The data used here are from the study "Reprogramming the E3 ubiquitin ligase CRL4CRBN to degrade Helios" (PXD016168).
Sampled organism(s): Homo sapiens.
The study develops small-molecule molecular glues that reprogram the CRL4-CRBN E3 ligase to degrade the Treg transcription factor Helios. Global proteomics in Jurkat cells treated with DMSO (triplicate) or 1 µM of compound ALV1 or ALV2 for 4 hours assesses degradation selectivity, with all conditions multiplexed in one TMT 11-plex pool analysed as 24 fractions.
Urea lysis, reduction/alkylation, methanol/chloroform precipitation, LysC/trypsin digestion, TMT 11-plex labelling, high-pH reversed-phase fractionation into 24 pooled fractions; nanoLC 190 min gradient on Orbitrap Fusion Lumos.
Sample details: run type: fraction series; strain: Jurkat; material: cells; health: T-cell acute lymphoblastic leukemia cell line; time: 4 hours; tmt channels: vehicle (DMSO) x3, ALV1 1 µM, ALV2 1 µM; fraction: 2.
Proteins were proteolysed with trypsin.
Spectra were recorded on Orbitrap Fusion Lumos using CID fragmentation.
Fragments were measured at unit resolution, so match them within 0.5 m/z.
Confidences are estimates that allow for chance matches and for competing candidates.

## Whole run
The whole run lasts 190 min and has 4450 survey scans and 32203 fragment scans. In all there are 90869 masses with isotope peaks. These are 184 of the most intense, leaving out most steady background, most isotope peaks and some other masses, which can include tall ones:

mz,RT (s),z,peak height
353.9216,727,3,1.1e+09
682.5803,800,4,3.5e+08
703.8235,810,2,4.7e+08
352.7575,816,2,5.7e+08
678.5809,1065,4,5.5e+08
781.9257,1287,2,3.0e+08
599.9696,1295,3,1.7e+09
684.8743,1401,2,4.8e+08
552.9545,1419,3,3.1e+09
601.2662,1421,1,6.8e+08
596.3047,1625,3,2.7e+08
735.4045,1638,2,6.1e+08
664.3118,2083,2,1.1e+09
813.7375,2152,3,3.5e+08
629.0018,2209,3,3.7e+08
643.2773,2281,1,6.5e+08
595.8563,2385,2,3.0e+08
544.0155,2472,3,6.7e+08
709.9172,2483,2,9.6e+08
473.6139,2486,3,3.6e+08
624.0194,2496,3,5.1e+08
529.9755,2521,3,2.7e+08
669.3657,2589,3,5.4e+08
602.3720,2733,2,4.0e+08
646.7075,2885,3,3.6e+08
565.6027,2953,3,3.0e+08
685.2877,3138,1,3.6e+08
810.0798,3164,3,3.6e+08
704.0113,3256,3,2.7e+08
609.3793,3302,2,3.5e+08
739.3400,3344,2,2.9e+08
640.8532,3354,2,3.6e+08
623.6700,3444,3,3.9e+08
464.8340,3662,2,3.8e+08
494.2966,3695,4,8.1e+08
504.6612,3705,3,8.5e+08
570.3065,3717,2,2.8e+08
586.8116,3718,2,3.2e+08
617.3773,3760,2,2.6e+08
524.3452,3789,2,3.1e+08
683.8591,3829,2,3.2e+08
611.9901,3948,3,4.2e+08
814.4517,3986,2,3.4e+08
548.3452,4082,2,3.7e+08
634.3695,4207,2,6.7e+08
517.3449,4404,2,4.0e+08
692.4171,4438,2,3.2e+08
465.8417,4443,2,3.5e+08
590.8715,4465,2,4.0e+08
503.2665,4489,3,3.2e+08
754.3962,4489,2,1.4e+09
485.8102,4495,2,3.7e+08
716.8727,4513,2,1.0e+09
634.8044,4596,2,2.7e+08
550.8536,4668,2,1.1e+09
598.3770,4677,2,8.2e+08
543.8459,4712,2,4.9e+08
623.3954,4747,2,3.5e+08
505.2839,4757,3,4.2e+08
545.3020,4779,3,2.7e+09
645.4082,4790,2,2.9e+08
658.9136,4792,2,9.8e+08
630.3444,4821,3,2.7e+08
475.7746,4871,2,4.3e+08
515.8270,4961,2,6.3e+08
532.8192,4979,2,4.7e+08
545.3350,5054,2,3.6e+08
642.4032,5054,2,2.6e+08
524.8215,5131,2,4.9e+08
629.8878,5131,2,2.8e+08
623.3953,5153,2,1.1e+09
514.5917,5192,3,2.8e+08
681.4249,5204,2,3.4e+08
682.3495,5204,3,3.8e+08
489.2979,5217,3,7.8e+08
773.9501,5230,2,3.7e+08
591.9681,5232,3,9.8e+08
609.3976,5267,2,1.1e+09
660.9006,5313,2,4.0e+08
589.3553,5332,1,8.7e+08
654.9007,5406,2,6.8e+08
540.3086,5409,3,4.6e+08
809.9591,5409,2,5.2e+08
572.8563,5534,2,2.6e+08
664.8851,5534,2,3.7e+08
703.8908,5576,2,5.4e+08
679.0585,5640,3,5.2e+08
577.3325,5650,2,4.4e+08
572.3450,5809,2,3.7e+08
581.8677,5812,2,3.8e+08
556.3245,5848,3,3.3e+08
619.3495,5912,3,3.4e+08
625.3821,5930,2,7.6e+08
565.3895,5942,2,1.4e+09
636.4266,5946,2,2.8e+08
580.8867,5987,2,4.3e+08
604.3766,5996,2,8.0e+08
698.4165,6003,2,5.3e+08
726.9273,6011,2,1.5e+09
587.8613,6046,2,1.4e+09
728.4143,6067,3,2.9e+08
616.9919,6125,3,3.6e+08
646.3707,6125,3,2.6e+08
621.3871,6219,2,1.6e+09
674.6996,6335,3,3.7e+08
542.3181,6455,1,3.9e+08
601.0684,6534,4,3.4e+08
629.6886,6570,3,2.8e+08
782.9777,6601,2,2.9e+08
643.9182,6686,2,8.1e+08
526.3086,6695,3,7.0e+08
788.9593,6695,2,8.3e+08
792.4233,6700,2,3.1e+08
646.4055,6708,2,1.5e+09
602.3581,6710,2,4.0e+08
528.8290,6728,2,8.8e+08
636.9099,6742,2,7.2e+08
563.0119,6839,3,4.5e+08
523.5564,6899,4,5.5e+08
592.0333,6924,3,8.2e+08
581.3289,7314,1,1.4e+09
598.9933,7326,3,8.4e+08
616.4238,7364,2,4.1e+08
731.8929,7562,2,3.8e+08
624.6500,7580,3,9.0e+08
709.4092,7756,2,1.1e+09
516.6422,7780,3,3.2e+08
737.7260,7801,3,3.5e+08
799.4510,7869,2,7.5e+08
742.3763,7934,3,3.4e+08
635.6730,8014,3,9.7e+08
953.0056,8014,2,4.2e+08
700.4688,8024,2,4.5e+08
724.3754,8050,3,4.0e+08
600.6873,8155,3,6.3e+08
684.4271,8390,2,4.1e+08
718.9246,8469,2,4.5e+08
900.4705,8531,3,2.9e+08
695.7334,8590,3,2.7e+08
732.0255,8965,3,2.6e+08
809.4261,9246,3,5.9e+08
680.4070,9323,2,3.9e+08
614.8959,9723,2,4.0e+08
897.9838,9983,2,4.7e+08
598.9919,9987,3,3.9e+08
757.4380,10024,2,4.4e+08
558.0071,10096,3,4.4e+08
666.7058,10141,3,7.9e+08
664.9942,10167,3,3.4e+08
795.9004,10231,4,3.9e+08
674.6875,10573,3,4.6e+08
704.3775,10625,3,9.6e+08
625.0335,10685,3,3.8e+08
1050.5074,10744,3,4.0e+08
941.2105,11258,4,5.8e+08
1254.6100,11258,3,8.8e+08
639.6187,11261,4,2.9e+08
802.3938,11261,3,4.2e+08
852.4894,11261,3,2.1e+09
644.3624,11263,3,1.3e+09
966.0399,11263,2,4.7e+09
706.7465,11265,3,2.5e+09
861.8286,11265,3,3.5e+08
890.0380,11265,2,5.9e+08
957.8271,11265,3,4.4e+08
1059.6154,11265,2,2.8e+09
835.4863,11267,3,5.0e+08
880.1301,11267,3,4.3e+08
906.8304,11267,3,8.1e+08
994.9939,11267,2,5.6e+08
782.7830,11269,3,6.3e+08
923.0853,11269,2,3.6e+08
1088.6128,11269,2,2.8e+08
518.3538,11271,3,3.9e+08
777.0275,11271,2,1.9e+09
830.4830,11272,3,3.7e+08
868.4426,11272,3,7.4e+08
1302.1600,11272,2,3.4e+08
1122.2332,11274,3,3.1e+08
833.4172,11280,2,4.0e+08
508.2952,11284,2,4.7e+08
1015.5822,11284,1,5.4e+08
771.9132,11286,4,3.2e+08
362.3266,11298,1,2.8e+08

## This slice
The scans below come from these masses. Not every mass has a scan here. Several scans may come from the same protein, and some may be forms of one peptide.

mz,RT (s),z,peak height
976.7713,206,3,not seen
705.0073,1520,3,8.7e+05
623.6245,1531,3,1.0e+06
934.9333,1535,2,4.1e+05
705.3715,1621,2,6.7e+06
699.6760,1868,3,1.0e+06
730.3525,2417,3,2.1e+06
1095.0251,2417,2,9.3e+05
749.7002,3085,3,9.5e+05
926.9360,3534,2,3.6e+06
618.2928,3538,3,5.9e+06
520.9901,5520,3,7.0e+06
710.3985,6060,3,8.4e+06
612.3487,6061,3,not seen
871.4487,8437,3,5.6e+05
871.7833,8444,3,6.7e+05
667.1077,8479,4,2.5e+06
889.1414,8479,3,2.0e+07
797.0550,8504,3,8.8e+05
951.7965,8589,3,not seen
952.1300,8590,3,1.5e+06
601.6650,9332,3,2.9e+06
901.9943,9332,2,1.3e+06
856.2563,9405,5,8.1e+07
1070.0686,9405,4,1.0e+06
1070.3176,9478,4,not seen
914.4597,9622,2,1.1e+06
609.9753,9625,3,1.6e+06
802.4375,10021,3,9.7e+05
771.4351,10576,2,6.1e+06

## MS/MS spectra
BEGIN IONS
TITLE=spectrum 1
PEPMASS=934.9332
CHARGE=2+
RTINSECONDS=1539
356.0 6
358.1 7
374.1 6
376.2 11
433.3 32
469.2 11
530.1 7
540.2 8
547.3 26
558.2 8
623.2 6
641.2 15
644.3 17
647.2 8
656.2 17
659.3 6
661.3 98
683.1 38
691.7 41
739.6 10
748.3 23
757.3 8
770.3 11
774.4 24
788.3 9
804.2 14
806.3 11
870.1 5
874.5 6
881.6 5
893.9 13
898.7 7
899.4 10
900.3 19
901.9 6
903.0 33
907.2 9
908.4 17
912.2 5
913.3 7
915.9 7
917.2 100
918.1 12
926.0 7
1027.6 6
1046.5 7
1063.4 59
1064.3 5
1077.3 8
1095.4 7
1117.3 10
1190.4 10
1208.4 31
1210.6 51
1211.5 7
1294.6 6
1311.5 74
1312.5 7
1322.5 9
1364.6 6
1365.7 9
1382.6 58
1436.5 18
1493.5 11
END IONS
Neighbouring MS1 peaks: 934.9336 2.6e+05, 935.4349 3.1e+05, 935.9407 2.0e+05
What it could be:
#1 EDEIATM[Oxidation]EC[Carbamidomethyl]INNGK[TMT6plex]	99%
Peaks accounted for: 376.2 y1 +K[TMT6plex] | 433.3 y2 +G | 547.3 y3 +N | 661.3 y4 +N | 774.4 y5 +I | 1063.4 y7 +EC[Carbamidomethyl] | 1210.6 y8 +M[Oxidation] | 1311.5 y9 +T | 656.2 y9(2+) | 1382.6 y10 +A | 691.7 y10(2+) | 748.3 y11(2+) +I | 374.1 b3 +EDE | 558.2 b5 +IA | 659.3 b6 +T | 806.3 b7 +M[Oxidation] | 1095.4 b9 +EC[Carbamidomethyl] | 1208.4 b10 +I | 1322.5 b11 +N | 1436.5 b12 +N | 1493.5 b13 +G | 644.3 y4-NH3 | 757.3 y5-NH3 | 1046.5 y7-NH3 | 647.2 y9-H2O(2+) | 1364.6 y10-H2O | 1365.7 y10-NH3 | 356.0 b3-H2O | 469.2 b4-H2O | 540.2 b5-H2O | 641.2 b6-H2O | 788.3 b7-H2O | 1077.3 b9-H2O | 1190.4 b10-H2O | 926.0 precursor-H2O(2+) | 1064.3 y7 iso1 | 1211.5 y8 iso1 | 1312.5 y9 iso1

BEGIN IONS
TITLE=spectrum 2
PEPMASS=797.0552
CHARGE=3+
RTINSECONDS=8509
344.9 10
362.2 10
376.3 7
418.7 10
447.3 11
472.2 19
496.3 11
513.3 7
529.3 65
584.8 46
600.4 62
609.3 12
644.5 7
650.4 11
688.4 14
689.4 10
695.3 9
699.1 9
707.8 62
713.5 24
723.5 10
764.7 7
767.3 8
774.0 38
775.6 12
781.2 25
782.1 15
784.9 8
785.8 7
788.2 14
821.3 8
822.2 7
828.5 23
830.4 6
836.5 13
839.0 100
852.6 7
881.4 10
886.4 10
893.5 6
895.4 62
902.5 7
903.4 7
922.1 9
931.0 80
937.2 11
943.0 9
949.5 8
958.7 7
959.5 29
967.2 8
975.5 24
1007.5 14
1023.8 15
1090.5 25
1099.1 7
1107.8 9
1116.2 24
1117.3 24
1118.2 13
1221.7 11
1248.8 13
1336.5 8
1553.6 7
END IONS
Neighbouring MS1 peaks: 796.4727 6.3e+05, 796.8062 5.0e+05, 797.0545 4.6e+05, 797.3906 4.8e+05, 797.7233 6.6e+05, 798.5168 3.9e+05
What it could be:
#1 [TMT6plex]-EHINLGC[Carbamidomethyl]DMDFDIAGPSIR	99%
Peaks accounted for: 472.2 y4 | 529.3 y5 +G | 600.4 y6 +A | 713.5 y7 +I | 828.5 y8 +D | 975.5 y9 +F | 1090.5 y10 +D | 1221.7 y11 +M | 1336.5 y12 +D | 1553.6 y14 +GC[Carbamidomethyl] | 496.3 b2 +[TMT6plex]-EH | 609.3 b3 +I | 723.5 b4 +N | 362.2 b4(2+) | 836.5 b5 +L | 418.7 b5(2+) | 893.5 b6 +G | 447.3 b6(2+) | 584.8 b8(2+) +C[Carbamidomethyl]D | 650.4 b9(2+) +M | 707.8 b10(2+) +D | 781.2 b11(2+) +F | 839.0 b12(2+) +D | 895.4 b13(2+) +I | 931.0 b14(2+) +A | 959.5 b15(2+) +G | 699.1 b10-H2O(2+) | 886.4 b13-H2O(2+) | 922.1 b14-H2O(2+) | 1099.1 b18-H2O(2+) | 695.3 y7-H2O or a4

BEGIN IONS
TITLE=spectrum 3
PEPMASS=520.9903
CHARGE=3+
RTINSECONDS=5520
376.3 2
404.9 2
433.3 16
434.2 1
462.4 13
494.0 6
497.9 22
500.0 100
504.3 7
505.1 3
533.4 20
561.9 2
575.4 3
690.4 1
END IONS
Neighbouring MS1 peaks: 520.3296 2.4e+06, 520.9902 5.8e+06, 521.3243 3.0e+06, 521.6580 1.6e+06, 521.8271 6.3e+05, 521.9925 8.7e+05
What it could be: none found

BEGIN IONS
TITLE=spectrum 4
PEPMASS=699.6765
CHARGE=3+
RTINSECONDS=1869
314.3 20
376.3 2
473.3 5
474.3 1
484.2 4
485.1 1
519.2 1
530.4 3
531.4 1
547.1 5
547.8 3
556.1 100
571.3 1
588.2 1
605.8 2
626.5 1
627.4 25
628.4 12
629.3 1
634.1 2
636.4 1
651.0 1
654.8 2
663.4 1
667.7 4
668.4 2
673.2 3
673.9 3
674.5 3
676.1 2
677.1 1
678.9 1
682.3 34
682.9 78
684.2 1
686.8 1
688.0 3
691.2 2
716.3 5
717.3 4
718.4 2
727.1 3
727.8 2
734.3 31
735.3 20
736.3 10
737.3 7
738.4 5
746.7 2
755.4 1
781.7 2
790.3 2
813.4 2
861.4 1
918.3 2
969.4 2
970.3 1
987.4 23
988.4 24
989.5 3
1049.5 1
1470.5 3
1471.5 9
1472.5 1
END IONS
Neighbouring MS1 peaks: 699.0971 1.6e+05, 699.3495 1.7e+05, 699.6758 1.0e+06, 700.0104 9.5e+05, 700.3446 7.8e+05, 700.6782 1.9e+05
What it could be:
#1 MEEESGAPGVPSGNGAPGPK[TMT6plex]	99%
Peaks accounted for: 376.3 y1 +K[TMT6plex] | 473.3 y2 +P | 530.4 y3 +G | 627.4 y4 +P | 314.3 y4(2+) | 556.1 y10(2+) | 682.3 y13(2+) +PGV | 734.3 b7 | 987.4 b10 +PGV | 1470.5 b16 | 716.3 b7-H2O | 474.3 y2 iso1 | 628.4 y4 iso1

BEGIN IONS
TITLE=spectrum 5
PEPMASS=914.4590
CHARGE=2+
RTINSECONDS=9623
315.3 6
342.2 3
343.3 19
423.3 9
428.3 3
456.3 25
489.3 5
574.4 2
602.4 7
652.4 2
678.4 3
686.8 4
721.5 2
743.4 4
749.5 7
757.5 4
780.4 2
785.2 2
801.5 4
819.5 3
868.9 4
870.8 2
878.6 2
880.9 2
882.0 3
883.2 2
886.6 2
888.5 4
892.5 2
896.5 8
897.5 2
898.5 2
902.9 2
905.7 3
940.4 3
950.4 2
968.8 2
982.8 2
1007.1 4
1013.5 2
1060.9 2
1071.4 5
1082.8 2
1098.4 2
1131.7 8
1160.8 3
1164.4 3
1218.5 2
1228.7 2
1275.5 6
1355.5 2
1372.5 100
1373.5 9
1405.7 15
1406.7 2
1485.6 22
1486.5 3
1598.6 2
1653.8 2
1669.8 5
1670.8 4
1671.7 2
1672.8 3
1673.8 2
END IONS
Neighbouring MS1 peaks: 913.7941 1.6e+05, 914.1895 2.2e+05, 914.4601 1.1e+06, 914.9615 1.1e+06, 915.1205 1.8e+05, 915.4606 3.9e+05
What it could be:
#1 [TMT6plex]-IIPGFMC[Carbamidomethyl]QGGDFTR	99%
Peaks accounted for: 423.3 y3 +FTR | 652.4 y6 +GGD | 940.4 y8 +C[Carbamidomethyl]Q | 1071.4 y9 +M | 1275.5 y11 +GF | 1372.5 y12 +P | 686.8 y12(2+) | 1485.6 y13 +I | 743.4 y13(2+) | 343.3 b1 +[TMT6plex]-I | 456.3 b2 +I | 757.5 b5 +PGF | 888.5 b6 +M | 1405.7 b11 | 1653.8 b13 +FT | 1355.5 y12-NH3 | 315.3 a1 | 428.3 a2 | 1373.5 y12 iso1 | 1406.7 b11 iso1 | 1486.5 y13 iso1

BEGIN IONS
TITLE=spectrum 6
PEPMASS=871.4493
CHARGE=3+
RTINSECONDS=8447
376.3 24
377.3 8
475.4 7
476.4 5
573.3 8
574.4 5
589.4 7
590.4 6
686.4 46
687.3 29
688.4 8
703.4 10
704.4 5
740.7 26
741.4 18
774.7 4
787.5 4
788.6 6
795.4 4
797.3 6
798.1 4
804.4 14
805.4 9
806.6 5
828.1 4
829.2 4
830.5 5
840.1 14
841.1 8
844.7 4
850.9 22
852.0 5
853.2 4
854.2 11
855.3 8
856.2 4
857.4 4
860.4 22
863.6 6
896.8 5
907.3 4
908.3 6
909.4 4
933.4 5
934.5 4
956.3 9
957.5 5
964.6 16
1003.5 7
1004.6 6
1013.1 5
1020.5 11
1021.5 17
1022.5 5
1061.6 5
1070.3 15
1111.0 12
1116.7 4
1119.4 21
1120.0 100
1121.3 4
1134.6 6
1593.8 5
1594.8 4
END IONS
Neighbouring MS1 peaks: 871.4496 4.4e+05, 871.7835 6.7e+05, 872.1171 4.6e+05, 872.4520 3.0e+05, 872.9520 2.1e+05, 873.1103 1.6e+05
What it could be:
#1 [TMT6plex]-DEVLPSSTC[Carbamidomethyl]NFLSETNNVK[TMT6plex]	99%
Peaks accounted for: 376.3 y1 +K[TMT6plex] | 475.4 y2 +V | 589.4 y3 +N | 703.4 y4 +N | 804.4 y5 +T | 933.4 y6 +E | 1020.5 y7 +S | 1070.3 y17(2+) | 1134.6 y18(2+) +E | 573.3 b3 +[TMT6plex]-DEV | 686.4 b4 +L | 740.7 b11(2+) | 1119.4 b18(2+) | 787.5 y5-NH3 | 377.3 y1 iso1 | 704.4 y4 iso1 | 805.4 y5 iso1

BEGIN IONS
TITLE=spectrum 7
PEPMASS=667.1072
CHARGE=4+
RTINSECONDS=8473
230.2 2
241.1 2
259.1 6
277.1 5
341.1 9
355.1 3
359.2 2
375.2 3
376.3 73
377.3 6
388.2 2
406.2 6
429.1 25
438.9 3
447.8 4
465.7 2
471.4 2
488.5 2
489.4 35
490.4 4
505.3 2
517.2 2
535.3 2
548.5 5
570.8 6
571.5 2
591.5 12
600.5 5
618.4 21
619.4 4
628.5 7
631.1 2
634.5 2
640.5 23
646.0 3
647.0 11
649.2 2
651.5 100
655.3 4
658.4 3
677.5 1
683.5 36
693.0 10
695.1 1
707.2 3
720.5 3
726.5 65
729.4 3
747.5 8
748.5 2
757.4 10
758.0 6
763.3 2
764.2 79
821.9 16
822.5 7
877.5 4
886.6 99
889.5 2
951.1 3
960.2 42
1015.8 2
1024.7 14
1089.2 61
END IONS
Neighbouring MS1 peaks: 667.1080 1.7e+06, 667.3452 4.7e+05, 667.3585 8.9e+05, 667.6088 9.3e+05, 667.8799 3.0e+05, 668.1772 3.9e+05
What it could be:
#1 [TMT6plex]-K[TMT6plex]IDDPIDEEEEFEELK[TMT6plex]	99%
Peaks accounted for: 376.3 y1 +K[TMT6plex] | 489.4 y2 +L | 618.4 y3 +E | 747.5 y4 +E | 447.8 y5(2+) +F | 763.3 y10(2+) | 570.8 b6(2+) | 628.5 b7(2+) +D | 693.0 b8(2+) +E | 757.4 b9(2+) +E | 821.9 b10(2+) +E | 886.6 b11(2+) +E | 960.2 b12(2+) +F | 1024.7 b13(2+) +E | 1089.2 b14(2+) +E | 600.5 y3-H2O | 729.4 y4-H2O | 377.3 y1 iso1 | 490.4 y2 iso1 | 619.4 y3 iso1 | 748.5 y4 iso1

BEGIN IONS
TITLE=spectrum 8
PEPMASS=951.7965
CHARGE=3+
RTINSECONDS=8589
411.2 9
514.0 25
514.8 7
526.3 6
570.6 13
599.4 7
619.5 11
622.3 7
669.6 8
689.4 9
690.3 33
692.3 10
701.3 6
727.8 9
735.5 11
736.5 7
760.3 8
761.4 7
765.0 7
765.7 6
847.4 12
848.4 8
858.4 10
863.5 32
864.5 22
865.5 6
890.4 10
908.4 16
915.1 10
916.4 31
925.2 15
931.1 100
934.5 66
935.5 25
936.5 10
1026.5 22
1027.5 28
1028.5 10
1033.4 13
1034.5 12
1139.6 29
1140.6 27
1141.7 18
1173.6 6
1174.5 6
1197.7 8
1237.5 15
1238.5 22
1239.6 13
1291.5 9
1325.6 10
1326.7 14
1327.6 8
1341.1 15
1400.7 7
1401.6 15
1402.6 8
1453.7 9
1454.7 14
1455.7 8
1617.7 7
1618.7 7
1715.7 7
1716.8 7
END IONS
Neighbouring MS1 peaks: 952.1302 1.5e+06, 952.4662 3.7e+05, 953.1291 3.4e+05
What it could be:
#1 [TMT6plex]-YTQLQYIGEGAYGM[Oxidation]VSSAYDHVR	99%
Peaks accounted for: 411.2 y3 +HVR | 526.3 y4 +D | 689.4 y5 +Y | 760.3 y6 +A | 847.4 y7 +S | 934.5 y8 +S | 1033.4 y9 +V | 1237.5 y11 +GM[Oxidation] | 619.5 y11(2+) | 1400.7 y12 +Y | 765.0 y14(2+) +GA | 622.3 b3 +[TMT6plex]-YTQ | 735.5 b4 +L | 863.5 b5 +Q | 1026.5 b6 +Y | 514.0 b6(2+) | 1139.6 b7 +I | 1325.6 b9 +GE | 916.4 y8-H2O | 1453.7 b11 or y13-H2O | 848.4 y7 iso1 | 864.5 b5 iso1 | 935.5 y8 iso1 | 1140.6 b7 iso1

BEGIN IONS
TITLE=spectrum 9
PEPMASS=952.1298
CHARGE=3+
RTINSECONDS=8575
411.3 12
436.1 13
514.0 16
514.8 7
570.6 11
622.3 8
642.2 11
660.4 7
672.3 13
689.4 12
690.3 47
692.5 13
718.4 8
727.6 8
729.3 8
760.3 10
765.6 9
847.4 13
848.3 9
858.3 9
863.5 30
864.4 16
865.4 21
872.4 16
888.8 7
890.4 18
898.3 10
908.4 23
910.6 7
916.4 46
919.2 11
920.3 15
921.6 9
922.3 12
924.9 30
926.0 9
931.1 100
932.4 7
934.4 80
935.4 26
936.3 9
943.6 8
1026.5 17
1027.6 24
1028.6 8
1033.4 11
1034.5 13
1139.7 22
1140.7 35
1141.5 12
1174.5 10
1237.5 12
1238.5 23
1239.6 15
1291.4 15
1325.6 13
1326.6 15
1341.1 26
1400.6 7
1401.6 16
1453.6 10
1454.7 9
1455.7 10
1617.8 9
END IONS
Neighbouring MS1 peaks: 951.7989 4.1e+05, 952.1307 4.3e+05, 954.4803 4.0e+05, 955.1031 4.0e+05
What it could be:
#1 [TMT6plex]-YTQLQYIGEGAYGM[Oxidation]VSSAYDHVR picked at isotope +1	95%
Peaks accounted for: 411.3 y3 +HVR | 689.4 y5 +YD | 760.3 y6 +A | 847.4 y7 +S | 934.4 y8 +S | 1033.4 y9 +V | 1237.5 y11 +GM[Oxidation] | 1400.6 y12 +Y | 858.3 y16(2+) | 622.3 b3 +[TMT6plex]-YTQ | 863.5 b5 +LQ | 1026.5 b6 +Y | 1139.7 b7 +I | 1325.6 b9 +GE | 672.3 y5-NH3 | 916.4 y8-H2O | 718.4 b4-NH3 or b11-H2O(2+) | 1453.6 y13-H2O or b11 | 848.3 y7 iso1 | 864.4 b5 iso1 | 935.4 y8 iso1

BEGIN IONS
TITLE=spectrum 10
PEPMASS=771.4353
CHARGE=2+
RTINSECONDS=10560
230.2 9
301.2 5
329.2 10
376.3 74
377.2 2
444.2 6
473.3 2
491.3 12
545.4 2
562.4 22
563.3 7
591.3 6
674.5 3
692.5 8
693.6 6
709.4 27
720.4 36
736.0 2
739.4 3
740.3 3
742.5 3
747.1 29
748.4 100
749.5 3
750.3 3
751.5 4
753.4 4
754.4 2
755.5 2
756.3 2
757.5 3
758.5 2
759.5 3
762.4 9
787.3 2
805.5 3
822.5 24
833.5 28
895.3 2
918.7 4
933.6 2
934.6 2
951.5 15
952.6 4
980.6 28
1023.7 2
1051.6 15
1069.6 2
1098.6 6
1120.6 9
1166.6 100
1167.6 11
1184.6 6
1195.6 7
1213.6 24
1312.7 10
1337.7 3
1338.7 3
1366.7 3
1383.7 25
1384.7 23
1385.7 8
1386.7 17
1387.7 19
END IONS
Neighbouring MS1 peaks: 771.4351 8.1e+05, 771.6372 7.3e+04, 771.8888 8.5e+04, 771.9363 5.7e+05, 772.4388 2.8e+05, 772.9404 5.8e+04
What it could be:
#1 [TMT6plex]-VS[Formyl]FELFADK[TMT6plex]	90%
Peaks accounted for: 376.3 y1 +K[TMT6plex] | 491.3 y2 +D | 562.4 y3 +A | 709.4 y4 +F | 822.5 y5 +L | 951.5 y6 +E | 1098.6 y7 +F | 1213.6 y8 +S[Formyl] | 329.2 b1 +[TMT6plex]-V | 444.2 b2 +S[Formyl] | 591.3 b3 +F | 720.4 b4 +E | 833.5 b5 +L | 980.6 b6 +F | 1051.6 b7 +A | 1166.6 b8 +D | 473.3 y2-H2O | 545.4 y3-NH3 | 933.6 y6-H2O | 934.6 y6-NH3 | 1195.6 y8-H2O | 301.2 a1 | 762.4 precursor-H2O(2+) | 377.2 y1 iso1 | 1167.6 b8 iso1

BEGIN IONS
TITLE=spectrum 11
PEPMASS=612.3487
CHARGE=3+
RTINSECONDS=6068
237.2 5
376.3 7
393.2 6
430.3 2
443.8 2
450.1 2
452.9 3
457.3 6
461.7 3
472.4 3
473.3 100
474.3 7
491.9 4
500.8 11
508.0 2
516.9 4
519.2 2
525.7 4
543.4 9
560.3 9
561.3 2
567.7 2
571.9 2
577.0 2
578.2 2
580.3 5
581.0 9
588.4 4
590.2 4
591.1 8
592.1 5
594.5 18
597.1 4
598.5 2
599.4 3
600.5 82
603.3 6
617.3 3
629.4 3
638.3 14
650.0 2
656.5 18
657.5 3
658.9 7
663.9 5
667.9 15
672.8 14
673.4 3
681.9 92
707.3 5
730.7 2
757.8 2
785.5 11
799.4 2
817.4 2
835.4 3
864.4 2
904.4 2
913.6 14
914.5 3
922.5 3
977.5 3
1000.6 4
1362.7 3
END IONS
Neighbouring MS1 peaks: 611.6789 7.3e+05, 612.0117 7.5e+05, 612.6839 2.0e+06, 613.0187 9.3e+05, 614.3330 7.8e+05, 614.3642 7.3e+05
What it could be:
#1 [TMT6plex]-TVIIEQSW[Dioxidation]GSPK[TMT6plex]	90%
Peaks accounted for: 376.3 y1 +K[TMT6plex] | 473.3 y2 +P | 237.2 y2(2+) | 560.3 y3 +S | 617.3 y4 +G | 835.4 y5 +W[Dioxidation] | 922.5 y6 +S | 461.7 y6(2+) | 525.7 y7(2+) +Q | 430.3 b2 +[TMT6plex]-TV | 543.4 b3 +I | 656.5 b4 +I | 785.5 b5 +E | 913.6 b6 +Q | 457.3 b6(2+) | 1000.6 b7 +S | 500.8 b7(2+) | 1362.7 b10 +W[Dioxidation]GS | 681.9 b10(2+) | 599.4 y4-H2O | 817.4 y5-H2O | 904.4 y6-H2O | 491.9 b7-H2O(2+) | 629.4 b9-H2O(2+) | 672.8 b10-H2O(2+) | 474.3 y2 iso1 | 561.3 y3 iso1 | 657.5 b4 iso1 | 914.5 b6 iso1

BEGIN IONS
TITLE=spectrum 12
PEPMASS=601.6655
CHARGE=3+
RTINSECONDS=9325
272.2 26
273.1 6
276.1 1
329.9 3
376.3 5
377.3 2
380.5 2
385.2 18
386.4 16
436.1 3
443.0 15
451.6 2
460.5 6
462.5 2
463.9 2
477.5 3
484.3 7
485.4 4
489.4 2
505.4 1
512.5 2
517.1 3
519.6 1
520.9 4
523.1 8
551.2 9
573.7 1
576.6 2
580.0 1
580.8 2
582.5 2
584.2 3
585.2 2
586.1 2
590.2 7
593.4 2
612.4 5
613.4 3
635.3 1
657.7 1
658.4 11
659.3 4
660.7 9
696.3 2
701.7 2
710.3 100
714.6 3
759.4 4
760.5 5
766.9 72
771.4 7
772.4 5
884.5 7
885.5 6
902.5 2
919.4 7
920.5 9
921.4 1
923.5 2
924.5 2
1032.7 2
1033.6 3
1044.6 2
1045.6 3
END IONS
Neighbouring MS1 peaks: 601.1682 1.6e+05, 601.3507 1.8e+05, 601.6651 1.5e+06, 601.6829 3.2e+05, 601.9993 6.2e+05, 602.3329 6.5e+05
What it could be:
#1 [TMT6plex]-EGNQLLC[Carbamidomethyl]FQVLPR	99%
Peaks accounted for: 272.2 y2 +PR | 385.2 y3 +L | 484.3 y4 +V | 612.4 y5 +Q | 759.4 y6 +F | 380.5 y6(2+) | 919.4 y7 +C[Carbamidomethyl] | 1032.7 y8 +L | 658.4 b4 | 771.4 b5 +L | 884.5 b6 +L | 443.0 b6(2+) | 1044.6 b7 +C[Carbamidomethyl] | 523.1 b7(2+) | 660.7 b9(2+) +FQ | 710.3 b10(2+) +V | 659.3 b4 iso1 | 772.4 b5 iso1

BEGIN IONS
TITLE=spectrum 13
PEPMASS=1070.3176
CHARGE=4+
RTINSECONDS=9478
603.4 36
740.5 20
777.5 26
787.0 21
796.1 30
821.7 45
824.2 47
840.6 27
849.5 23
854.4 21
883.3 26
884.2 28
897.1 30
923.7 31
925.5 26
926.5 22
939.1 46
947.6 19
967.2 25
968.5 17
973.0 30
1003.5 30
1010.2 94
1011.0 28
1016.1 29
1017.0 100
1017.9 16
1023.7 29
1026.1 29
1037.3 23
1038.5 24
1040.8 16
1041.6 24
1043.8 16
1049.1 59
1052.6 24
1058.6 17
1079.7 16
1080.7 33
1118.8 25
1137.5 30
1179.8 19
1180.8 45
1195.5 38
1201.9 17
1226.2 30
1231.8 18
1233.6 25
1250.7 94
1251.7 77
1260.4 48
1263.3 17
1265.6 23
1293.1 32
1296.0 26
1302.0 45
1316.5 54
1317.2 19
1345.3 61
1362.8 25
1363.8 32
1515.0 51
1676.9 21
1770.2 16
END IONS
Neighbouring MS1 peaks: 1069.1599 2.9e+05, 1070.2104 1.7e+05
What it could be:
#1 [TMT6plex]-GDFFPPERPQQ[Deamidated]LPHGLGGIGMGLGPGGQPIDANHLNK[TMT6plex]	35%
#2 [TMT6plex]-GDFFPPERPQ[Deamidated]QLPHGLGGIGMGLGPGGQPIDANHLNK[TMT6plex]	35%
#3 [TMT6plex]-GDFFPPERPQQLPHGLGGIGMGLGPGGQPIDANHLNK[TMT6plex] picked at isotope +1	15%
#4 something unlisted	15%
Peaks accounted for, assuming the first: 603.4 y3 +LNK[TMT6plex] | 740.5 y4 +H | 854.4 y5 +N | 925.5 y6 +A | 1250.7 y9 +PID | 824.2 y14(2+) | 1003.5 y18(2+) | 1201.9 y23(2+) | 1293.1 y35(3+) | 939.1 b14(2+) | 1052.6 b17(2+) +GLG | 1137.5 b19(2+) +GI | 1231.8 b21(2+) +GM | 1260.4 b22(2+) +G | 840.6 b22(3+) | 1316.5 b23(2+) +L | 1345.3 b24(2+) +G | 1515.0 b28(2+) | 1010.2 b28(3+) | 1118.8 b31(3+) +PID | 1770.2 b33(2+) +AN | 1226.2 b34(3+) +H | 1302.0 b36(3+) +LN | 1233.6 y9-NH3 | 821.7 b21(3+) or b12(2+) | 1251.7 y9 iso1

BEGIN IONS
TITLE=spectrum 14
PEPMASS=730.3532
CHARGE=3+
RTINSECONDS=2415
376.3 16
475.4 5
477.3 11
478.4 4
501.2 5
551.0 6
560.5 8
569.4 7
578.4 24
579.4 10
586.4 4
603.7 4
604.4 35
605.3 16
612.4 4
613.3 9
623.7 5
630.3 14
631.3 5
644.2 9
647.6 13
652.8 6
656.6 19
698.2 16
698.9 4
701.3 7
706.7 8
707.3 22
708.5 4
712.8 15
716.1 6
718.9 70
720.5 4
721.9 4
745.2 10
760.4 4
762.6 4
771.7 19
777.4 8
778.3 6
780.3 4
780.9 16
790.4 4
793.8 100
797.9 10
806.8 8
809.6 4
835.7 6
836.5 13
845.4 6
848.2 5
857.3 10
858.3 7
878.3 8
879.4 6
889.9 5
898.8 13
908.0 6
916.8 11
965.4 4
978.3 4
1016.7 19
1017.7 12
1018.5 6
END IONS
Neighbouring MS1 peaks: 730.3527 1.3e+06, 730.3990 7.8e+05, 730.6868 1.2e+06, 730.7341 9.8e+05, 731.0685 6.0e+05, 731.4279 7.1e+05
What it could be:
#1 SENGLEFTSSGSANTETTK[TMT6plex]	99%
Peaks accounted for: 376.3 y1 +K[TMT6plex] | 477.3 y2 +T | 578.4 y3 +T | 569.4 y9(2+) | 656.6 y11(2+) +SS | 501.2 b5 | 630.3 b6 +E | 777.4 b7 +F | 878.3 b8 +T | 965.4 b9 +S | 790.4 y5-H2O | 613.3 y10(2+) or b6-NH3 | 707.3 y4 or y12(2+) | 478.4 y2 iso1 | 579.4 y3 iso1 | 631.3 b6 iso1 | 879.4 b8 iso1

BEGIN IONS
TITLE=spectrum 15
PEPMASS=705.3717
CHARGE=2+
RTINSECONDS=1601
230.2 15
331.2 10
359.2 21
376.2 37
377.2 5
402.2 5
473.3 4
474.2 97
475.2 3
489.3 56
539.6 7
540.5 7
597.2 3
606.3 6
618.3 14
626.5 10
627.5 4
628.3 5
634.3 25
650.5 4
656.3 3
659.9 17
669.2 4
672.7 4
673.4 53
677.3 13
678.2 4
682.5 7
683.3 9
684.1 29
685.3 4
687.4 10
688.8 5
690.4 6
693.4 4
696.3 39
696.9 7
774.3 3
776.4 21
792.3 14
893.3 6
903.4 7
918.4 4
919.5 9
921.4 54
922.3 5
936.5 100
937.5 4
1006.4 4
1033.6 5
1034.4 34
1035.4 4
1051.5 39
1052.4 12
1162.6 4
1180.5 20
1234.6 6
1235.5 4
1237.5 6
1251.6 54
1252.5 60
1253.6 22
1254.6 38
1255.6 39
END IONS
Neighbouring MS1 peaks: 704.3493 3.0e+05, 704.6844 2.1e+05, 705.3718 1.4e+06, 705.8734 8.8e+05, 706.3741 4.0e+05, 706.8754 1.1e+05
What it could be:
#1 [TMT6plex]-EDC[Carbamidomethyl]ASELK[TMT6plex]	99%
Peaks accounted for: 376.2 y1 +K[TMT6plex] | 489.3 y2 +L | 618.3 y3 +E | 776.4 y5 +AS | 936.5 y6 +C[Carbamidomethyl] | 1051.5 y7 +D | 359.2 b1 +[TMT6plex]-E | 474.2 b2 +D | 634.3 b3 +C[Carbamidomethyl] | 792.3 b5 +AS | 921.4 b6 +E | 1034.4 b7 +L | 687.4 y4-H2O | 918.4 y6-H2O | 919.5 y6-NH3 | 1033.6 y7-H2O | 774.3 b5-H2O | 903.4 b6-H2O | 331.2 a1 | 606.3 a3 | 677.3 a4 | 893.3 a6 | 1006.4 a7 | 696.3 precursor-H2O(2+) | 377.2 y1 iso1 | 475.2 b2 iso1 | 922.3 b6 iso1 | 937.5 y6 iso1 | 1035.4 b7 iso1 | 1052.4 y7 iso1

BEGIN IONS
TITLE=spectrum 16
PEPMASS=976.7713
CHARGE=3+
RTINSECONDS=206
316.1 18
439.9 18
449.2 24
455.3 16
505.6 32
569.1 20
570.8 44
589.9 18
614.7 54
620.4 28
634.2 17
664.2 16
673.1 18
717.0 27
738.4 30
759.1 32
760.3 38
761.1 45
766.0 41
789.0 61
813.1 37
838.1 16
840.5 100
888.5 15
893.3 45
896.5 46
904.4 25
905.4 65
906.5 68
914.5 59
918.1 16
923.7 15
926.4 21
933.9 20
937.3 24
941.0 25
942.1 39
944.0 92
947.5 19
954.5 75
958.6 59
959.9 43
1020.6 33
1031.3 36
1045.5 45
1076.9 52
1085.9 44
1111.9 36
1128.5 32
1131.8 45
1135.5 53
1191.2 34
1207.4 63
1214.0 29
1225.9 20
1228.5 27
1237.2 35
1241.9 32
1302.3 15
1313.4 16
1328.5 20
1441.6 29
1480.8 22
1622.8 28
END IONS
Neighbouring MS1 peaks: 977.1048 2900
What it could be: no reliable match

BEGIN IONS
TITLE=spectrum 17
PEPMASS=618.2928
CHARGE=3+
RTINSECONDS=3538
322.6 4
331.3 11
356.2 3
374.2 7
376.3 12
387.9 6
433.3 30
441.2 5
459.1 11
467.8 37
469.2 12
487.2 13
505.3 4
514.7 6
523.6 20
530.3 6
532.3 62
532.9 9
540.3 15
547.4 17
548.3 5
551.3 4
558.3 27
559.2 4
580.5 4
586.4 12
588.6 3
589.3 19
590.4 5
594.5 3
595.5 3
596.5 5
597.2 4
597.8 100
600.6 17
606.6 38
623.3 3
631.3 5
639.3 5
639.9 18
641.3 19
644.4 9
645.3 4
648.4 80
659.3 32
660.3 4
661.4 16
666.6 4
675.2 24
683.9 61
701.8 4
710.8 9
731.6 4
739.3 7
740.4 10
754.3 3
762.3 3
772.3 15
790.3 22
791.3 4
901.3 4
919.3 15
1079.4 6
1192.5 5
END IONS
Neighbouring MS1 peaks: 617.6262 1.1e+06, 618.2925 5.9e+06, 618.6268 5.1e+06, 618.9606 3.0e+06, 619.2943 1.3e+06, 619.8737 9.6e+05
Relative to scan 1, this peptide measures about 16.00 Da lighter. Recurring here: that scan's b3, b5, b6, y1, y2, y3 and y4. Moved by the same mass, divided by the ion's charge: scan 1's b7 to 790.3, b9 to 1079.4, b10 to 1192.5, y9(2+) to 648.4, y10(2+) to 683.9.
What it could be:
#1 EDEIATMEC[Carbamidomethyl]INNGK[TMT6plex]	99%
Peaks accounted for: 376.3 y1 +K[TMT6plex] | 433.3 y2 +G | 547.4 y3 +N | 661.4 y4 +N | 331.3 y4(2+) | 387.9 y5(2+) +I | 467.8 y6(2+) +C[Carbamidomethyl] | 532.3 y7(2+) +E | 597.8 y8(2+) +M | 648.4 y9(2+) +T | 683.9 y10(2+) +A | 740.4 y11(2+) +I | 374.2 b3 +EDE | 487.2 b4 +I | 558.3 b5 +A | 659.3 b6 +T | 790.3 b7 +M | 919.3 b8 +E | 1079.4 b9 +C[Carbamidomethyl] | 1192.5 b10 +I | 710.8 b12(2+) +NN | 739.3 b13(2+) +G | 644.4 y4-NH3 | 356.2 b3-H2O | 469.2 b4-H2O | 641.3 b6-H2O | 772.3 b7-H2O | 901.3 b8-H2O | 701.8 b12-H2O(2+) | 631.3 a6 | 540.3 b5-H2O or b9(2+) | 548.3 y3 iso1 | 559.2 b5 iso1 | 645.3 y4-NH3 iso1 | 660.3 b6 iso1 | 791.3 b7 iso1

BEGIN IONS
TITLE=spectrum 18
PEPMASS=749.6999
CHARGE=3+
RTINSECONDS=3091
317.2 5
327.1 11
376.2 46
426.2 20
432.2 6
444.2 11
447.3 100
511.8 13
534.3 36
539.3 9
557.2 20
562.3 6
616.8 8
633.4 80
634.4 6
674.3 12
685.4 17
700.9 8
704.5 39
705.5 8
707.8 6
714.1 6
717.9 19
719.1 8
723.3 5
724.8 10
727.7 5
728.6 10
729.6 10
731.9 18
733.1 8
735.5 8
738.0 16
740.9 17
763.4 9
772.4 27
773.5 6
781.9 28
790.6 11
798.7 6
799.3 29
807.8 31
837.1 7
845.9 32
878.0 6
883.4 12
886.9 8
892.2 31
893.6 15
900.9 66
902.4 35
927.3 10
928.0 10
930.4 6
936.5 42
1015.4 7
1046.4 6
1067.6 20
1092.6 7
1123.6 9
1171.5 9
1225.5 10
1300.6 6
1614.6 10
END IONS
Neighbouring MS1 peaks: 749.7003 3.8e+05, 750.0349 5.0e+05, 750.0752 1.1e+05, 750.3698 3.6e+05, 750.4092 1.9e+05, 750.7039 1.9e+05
What it could be:
#1 DQTVIQNTDGNNNEAWAK[TMT6plex]	99%
Peaks accounted for: 376.2 y1 +K[TMT6plex] | 447.3 y2 +A | 633.4 y3 +W | 704.5 y4 +A | 616.8 y9(2+) | 674.3 y10(2+) +D | 724.8 y11(2+) +T | 781.9 y12(2+) +N | 845.9 y13(2+) +Q | 902.4 y14(2+) +I | 444.2 b4 | 557.2 b5 +I | 685.4 b6 +Q | 799.3 b7 +N | 1015.4 b9 +TD | 1300.6 b12 +GNN | 707.8 b13(2+) +N | 772.4 b14(2+) +E | 1614.6 b15 +A | 807.8 b15(2+) | 900.9 b16(2+) +W | 936.5 b17(2+) +A | 930.4 y6-NH3 | 837.1 y13-H2O(2+) | 893.6 y14-H2O(2+) | 327.1 b3-H2O | 426.2 b4-H2O | 539.3 b5-H2O | 883.4 b8-NH3 | 763.4 b14-H2O(2+) | 892.2 b16-H2O(2+) | 927.3 b17-H2O(2+) | 634.4 y3 iso1 | 705.5 y4 iso1

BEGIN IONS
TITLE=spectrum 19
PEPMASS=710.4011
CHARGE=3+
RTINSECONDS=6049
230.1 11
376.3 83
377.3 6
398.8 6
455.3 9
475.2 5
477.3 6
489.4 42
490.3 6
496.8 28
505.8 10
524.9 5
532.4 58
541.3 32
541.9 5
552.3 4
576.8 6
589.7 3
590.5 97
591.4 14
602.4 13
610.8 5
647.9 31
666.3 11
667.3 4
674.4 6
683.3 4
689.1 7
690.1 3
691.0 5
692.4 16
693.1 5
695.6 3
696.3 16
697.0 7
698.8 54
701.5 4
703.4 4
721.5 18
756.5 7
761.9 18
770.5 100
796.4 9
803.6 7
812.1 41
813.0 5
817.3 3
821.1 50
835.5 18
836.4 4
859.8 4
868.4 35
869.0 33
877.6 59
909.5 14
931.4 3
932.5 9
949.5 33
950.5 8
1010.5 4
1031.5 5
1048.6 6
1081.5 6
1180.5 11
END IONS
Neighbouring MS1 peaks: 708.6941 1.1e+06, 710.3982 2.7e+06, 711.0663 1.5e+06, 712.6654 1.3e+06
What it could be:
#1 [TMT6plex]-HDNTVITAVNNMTLK[TMT6plex]	99%
Peaks accounted for: 376.3 y1 +K[TMT6plex] | 489.4 y2 +L | 590.5 y3 +T | 721.5 y4 +M | 835.5 y5 +N | 949.5 y6 +N | 1048.6 y7 +V | 524.9 y7(2+) | 610.8 y9(2+) +TA | 796.4 b5 | 398.8 b5(2+) | 909.5 b6 +I | 455.3 b6(2+) | 1010.5 b7 +T | 505.8 b7(2+) | 1081.5 b8 +A | 541.3 b8(2+) | 1180.5 b9 +V | 647.9 b10(2+) +N | 770.5 b12(2+) +NM | 821.1 b13(2+) +T | 877.6 b14(2+) +L | 703.4 y4-H2O | 932.5 y6-NH3 | 1031.5 y7-NH3 | 496.8 b7-H2O(2+) | 532.4 b8-H2O(2+) | 812.1 b13-H2O(2+) | 696.3 b11-H2O(2+) or b11-NH3(2+) | 377.3 y1 iso1 | 490.3 y2 iso1 | 591.4 y3 iso1 | 836.4 y5 iso1 | 950.5 y6 iso1

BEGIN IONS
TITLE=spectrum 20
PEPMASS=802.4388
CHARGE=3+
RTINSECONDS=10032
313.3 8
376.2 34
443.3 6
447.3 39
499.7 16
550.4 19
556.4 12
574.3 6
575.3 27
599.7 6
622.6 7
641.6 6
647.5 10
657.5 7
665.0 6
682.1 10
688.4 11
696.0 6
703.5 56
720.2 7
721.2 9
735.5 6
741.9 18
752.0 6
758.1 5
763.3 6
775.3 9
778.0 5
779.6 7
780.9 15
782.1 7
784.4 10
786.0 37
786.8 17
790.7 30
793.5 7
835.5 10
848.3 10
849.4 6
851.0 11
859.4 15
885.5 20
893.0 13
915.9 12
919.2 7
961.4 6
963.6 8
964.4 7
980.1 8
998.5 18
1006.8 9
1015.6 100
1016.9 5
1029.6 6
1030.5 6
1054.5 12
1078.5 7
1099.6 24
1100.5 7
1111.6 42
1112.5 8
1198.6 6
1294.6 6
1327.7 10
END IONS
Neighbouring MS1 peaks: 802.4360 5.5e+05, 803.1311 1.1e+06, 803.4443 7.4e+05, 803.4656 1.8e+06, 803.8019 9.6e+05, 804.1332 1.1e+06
What it could be:
#1 [TMT6plex]-AQEVEVLLSENEM[Oxidation]LQAK[TMT6plex]	99%
Peaks accounted for: 376.2 y1 +K[TMT6plex] | 447.3 y2 +A | 575.3 y3 +Q | 688.4 y4 +L | 835.5 y5 +M[Oxidation] | 1078.5 y7 +NE | 1294.6 y9 +SE | 657.5 b4 | 885.5 b6 +EV | 998.5 b7 +L | 499.7 b7(2+) | 1111.6 b8 +L | 556.4 b8(2+) | 1198.6 b9 +S | 1327.7 b10 +E | 721.2 b11(2+) +N | 786.0 b12(2+) +E | 859.4 b13(2+) +M[Oxidation] | 1015.6 b16(2+) +LQA | 752.0 y11-H2O(2+) | 1006.8 b16-H2O(2+) | 980.1 b15(2+) or y15-H2O(2+) | 1112.5 b8 iso1

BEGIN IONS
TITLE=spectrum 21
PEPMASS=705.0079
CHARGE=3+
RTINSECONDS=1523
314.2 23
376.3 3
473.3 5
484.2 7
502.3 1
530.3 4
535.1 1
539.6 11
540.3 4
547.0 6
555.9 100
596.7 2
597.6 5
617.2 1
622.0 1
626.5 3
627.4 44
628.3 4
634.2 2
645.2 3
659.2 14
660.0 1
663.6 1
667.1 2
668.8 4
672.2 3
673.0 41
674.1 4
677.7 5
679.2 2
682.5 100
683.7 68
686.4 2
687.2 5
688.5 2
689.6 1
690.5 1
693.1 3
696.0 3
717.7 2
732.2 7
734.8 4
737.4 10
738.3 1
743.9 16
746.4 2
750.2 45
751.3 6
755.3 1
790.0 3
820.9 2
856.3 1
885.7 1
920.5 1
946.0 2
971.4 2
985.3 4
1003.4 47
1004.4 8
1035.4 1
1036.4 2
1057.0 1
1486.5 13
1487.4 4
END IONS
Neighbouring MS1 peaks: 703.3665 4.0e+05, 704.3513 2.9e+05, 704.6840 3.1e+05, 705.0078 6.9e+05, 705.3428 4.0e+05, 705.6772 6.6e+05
Relative to scan 4, the neutral mass is about 15.99 Da heavier. Shared peaks include scan 4's y1, y2, y3, y4, y4(2+), y10(2+) and y13(2+). Shifted by that mass: scan 4's b7 to 750.2, b10 to 1003.4, b16 to 1486.5.
What it could be:
#1 M[Oxidation]EEESGAPGVPSGNGAPGPK[TMT6plex]	99%
Peaks accounted for: 376.3 y1 +K[TMT6plex] | 473.3 y2 +P | 530.3 y3 +G | 627.4 y4 +P | 314.2 y4(2+) | 555.9 y10(2+) | 682.5 y13(2+) +PGV | 746.4 y15(2+) +GA | 790.0 y16(2+) +S | 535.1 b4 | 679.2 b6 +SG | 750.2 b7 +A | 1003.4 b10 +PGV | 1486.5 b16 | 743.9 b16(2+) | 732.2 b7-H2O | 985.3 b10-H2O | 734.8 b16-H2O(2+) | 737.4 y15-H2O(2+) or y6-H2O | 628.3 y4 iso1 | 751.3 b7 iso1 | 1004.4 b10 iso1 | 1487.4 b16 iso1

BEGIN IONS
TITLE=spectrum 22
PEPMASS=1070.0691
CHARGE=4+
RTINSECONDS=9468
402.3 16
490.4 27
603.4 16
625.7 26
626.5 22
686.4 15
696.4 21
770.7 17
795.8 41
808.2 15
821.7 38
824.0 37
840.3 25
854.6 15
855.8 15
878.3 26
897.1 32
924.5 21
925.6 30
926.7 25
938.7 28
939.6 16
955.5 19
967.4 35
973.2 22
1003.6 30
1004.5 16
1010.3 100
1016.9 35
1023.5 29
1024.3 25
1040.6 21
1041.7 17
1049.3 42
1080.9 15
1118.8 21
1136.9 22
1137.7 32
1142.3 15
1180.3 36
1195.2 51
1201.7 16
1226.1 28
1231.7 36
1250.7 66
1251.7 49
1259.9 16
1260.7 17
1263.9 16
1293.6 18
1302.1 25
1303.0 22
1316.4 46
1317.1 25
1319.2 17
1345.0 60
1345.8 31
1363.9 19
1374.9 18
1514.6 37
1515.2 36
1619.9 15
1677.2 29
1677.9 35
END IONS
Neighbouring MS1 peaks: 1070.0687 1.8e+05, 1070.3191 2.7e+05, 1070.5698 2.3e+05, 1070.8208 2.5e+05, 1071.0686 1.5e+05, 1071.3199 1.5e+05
What it could be:
#1 [TMT6plex]-GDFFPPERPQQLPHGLGGIGMGLGPGGQPIDANHLNK[TMT6plex]	99%
Peaks accounted for: 490.4 y2 +NK[TMT6plex] | 603.4 y3 +L | 854.6 y5 +NH | 925.6 y6 +A | 1040.6 y7 +D | 1250.7 y9 +PI | 824.0 y14(2+) | 1201.7 y23(2+) | 402.3 b2 +[TMT6plex]-GD | 696.4 b4 +FF | 821.7 b12(2+) | 938.7 b14(2+) +PH | 1080.9 b18(2+) | 1259.9 b22(2+) | 840.3 b22(3+) | 1316.4 b23(2+) +L | 1345.0 b24(2+) +G | 897.1 b24(3+) | 1514.6 b28(2+) | 1010.3 b28(3+) | 1677.2 b31(2+) +PID | 1142.3 b32(3+) +A | 1180.3 b33(3+) +N | 967.4 b27(3+) or b15(2+) | 1023.5 b16(2+) or y7-NH3 | 1041.7 y7 iso1 | 1251.7 y9 iso1

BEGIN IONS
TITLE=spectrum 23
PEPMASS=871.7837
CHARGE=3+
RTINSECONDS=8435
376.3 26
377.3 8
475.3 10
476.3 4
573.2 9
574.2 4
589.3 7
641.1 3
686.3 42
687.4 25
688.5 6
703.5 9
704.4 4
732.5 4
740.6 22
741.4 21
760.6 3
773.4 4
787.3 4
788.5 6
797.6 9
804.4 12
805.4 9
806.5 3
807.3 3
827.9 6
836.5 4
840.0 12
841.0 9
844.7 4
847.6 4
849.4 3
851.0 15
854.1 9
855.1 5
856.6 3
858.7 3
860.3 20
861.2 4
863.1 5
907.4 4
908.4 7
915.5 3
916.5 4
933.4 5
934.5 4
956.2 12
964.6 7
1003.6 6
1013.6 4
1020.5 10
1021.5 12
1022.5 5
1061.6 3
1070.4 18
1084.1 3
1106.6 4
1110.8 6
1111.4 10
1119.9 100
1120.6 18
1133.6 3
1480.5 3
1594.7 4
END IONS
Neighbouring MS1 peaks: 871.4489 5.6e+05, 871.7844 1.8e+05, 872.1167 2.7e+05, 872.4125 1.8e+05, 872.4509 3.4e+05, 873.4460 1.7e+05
What it could be:
#1 [TMT6plex]-DEVLPSSTC[Carbamidomethyl]N[Deamidated]FLSETNNVK[TMT6plex]	45%
#2 [TMT6plex]-DEVLPSSTC[Carbamidomethyl]NFLSETNNVK[TMT6plex] picked at isotope +1	40%
#3 something unlisted	15%
Deamidation and a 13C precursor both add about 1 Da.
Peaks accounted for, assuming the first: 376.3 y1 +K[TMT6plex] | 475.3 y2 +V | 589.3 y3 +N | 703.5 y4 +N | 804.4 y5 +T | 933.4 y6 +E | 1020.5 y7 +S | 1133.6 y8 +L | 641.1 y9(2+) +F | 964.6 y15(2+) | 1021.5 y16(2+) +L | 573.2 b3 +[TMT6plex]-DEV | 686.3 b4 +L | 1480.5 b11 | 740.6 b11(2+) | 797.6 b12(2+) +L | 956.2 b15(2+) +SET | 1119.9 b18(2+) +NNV | 787.3 y5-NH3 | 915.5 y6-H2O | 1003.6 y7-NH3 | 1070.4 y17(2+) or b17(2+) | 377.3 y1 iso1 | 476.3 y2 iso1 | 574.2 b3 iso1 | 704.4 y4 iso1

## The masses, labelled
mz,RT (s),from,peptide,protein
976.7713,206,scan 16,unlabelled,-
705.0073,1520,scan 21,M[Oxidation]EEESGAPGVPSGNGAPGPK[TMT6plex],HNRNPM
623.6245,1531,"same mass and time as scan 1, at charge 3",EDEIATM[Oxidation]EC[Carbamidomethyl]INNGK[TMT6plex],ALDH9A1
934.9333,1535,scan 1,EDEIATM[Oxidation]EC[Carbamidomethyl]INNGK[TMT6plex],ALDH9A1
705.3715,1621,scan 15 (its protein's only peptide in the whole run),[TMT6plex]-EDC[Carbamidomethyl]ASELK[TMT6plex],CENPM (rests on one peptide)
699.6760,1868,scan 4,MEEESGAPGVPSGNGAPGPK[TMT6plex],HNRNPM
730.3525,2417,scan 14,SENGLEFTSSGSANTETTK[TMT6plex],VDAC1
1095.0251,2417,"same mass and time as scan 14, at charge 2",SENGLEFTSSGSANTETTK[TMT6plex],VDAC1
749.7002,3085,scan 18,DQTVIQNTDGNNNEAWAK[TMT6plex],"TF of Bos taurus, a contaminant"
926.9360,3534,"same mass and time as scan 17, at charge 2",EDEIATMEC[Carbamidomethyl]INNGK[TMT6plex],ALDH9A1
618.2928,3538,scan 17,EDEIATMEC[Carbamidomethyl]INNGK[TMT6plex],ALDH9A1
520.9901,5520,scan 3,unlabelled,-
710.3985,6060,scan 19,[TMT6plex]-HDNTVITAVNNMTLK[TMT6plex],PHIP
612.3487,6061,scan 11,[TMT6plex]-TVIIEQSW[Dioxidation]GSPK[TMT6plex],HSPD1
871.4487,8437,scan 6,[TMT6plex]-DEVLPSSTC[Carbamidomethyl]NFLSETNNVK[TMT6plex],PHIP
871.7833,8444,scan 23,[TMT6plex]-DEVLPSSTC[Carbamidomethyl]N[Deamidated]FLSETNNVK[TMT6plex] (uncertain),PHIP
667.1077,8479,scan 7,[TMT6plex]-K[TMT6plex]IDDPIDEEEEFEELK[TMT6plex],PHIP
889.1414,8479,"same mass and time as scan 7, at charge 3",[TMT6plex]-K[TMT6plex]IDDPIDEEEEFEELK[TMT6plex],PHIP
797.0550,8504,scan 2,[TMT6plex]-EHINLGC[Carbamidomethyl]DMDFDIAGPSIR,VDAC1
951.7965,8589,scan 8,[TMT6plex]-YTQLQYIGEGAYGM[Oxidation]VSSAYDHVR,MAPK3
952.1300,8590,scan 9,[TMT6plex]-YTQLQYIGEGAYGM[Oxidation]VSSAYDHVR picked at isotope +1,MAPK3
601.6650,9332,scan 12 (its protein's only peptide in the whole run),[TMT6plex]-EGNQLLC[Carbamidomethyl]FQVLPR,URB2 (rests on one peptide)
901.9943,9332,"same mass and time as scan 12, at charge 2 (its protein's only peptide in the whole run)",[TMT6plex]-EGNQLLC[Carbamidomethyl]FQVLPR,URB2 (rests on one peptide)
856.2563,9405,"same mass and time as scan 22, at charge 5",[TMT6plex]-GDFFPPERPQQLPHGLGGIGMGLGPGGQPIDANHLNK[TMT6plex],HNRNPM
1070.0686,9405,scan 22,[TMT6plex]-GDFFPPERPQQLPHGLGGIGMGLGPGGQPIDANHLNK[TMT6plex],HNRNPM
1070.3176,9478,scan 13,[TMT6plex]-GDFFPPERPQQ[Deamidated]LPHGLGGIGMGLGPGGQPIDANHLNK[TMT6plex] (modification uncertain),HNRNPM
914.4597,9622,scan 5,[TMT6plex]-IIPGFMC[Carbamidomethyl]QGGDFTR,PPIA (or a close relative)
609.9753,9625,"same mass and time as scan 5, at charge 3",[TMT6plex]-IIPGFMC[Carbamidomethyl]QGGDFTR,PPIA (or a close relative)
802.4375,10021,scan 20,[TMT6plex]-AQEVEVLLSENEM[Oxidation]LQAK[TMT6plex],GRIPAP1
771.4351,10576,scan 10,[TMT6plex]-VS[Formyl]FELFADK[TMT6plex],PPIA

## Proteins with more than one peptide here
- Scans 2 and 14: 2 peptides of Non-selective voltage-gated ion channel VDAC1 (VDAC1, P21796). These scans cover residues 35-53 and 121-139 of its 283 residues.
- Scans 4, 13, 21 and 22: 2 peptides of Heterogeneous nuclear ribonucleoprotein M (HNRNPM, P52272). These scans cover residues 18-37 and 286-322 of its 730 residues.
- Scans 5 and 10: 2 peptides of Peptidyl-prolyl cis-trans isomerase A (PPIA, P62937). These scans cover residues 20-28 and 56-69 of its 165 residues. 1 of the peptides could also come from a close relative.
- Scans 6, 7, 19 and 23: 3 peptides of PH-interacting protein (PHIP, Q8WWQ0). These scans cover residues 435-449, 1684-1702 and 1745-1760 of its 1821 residues.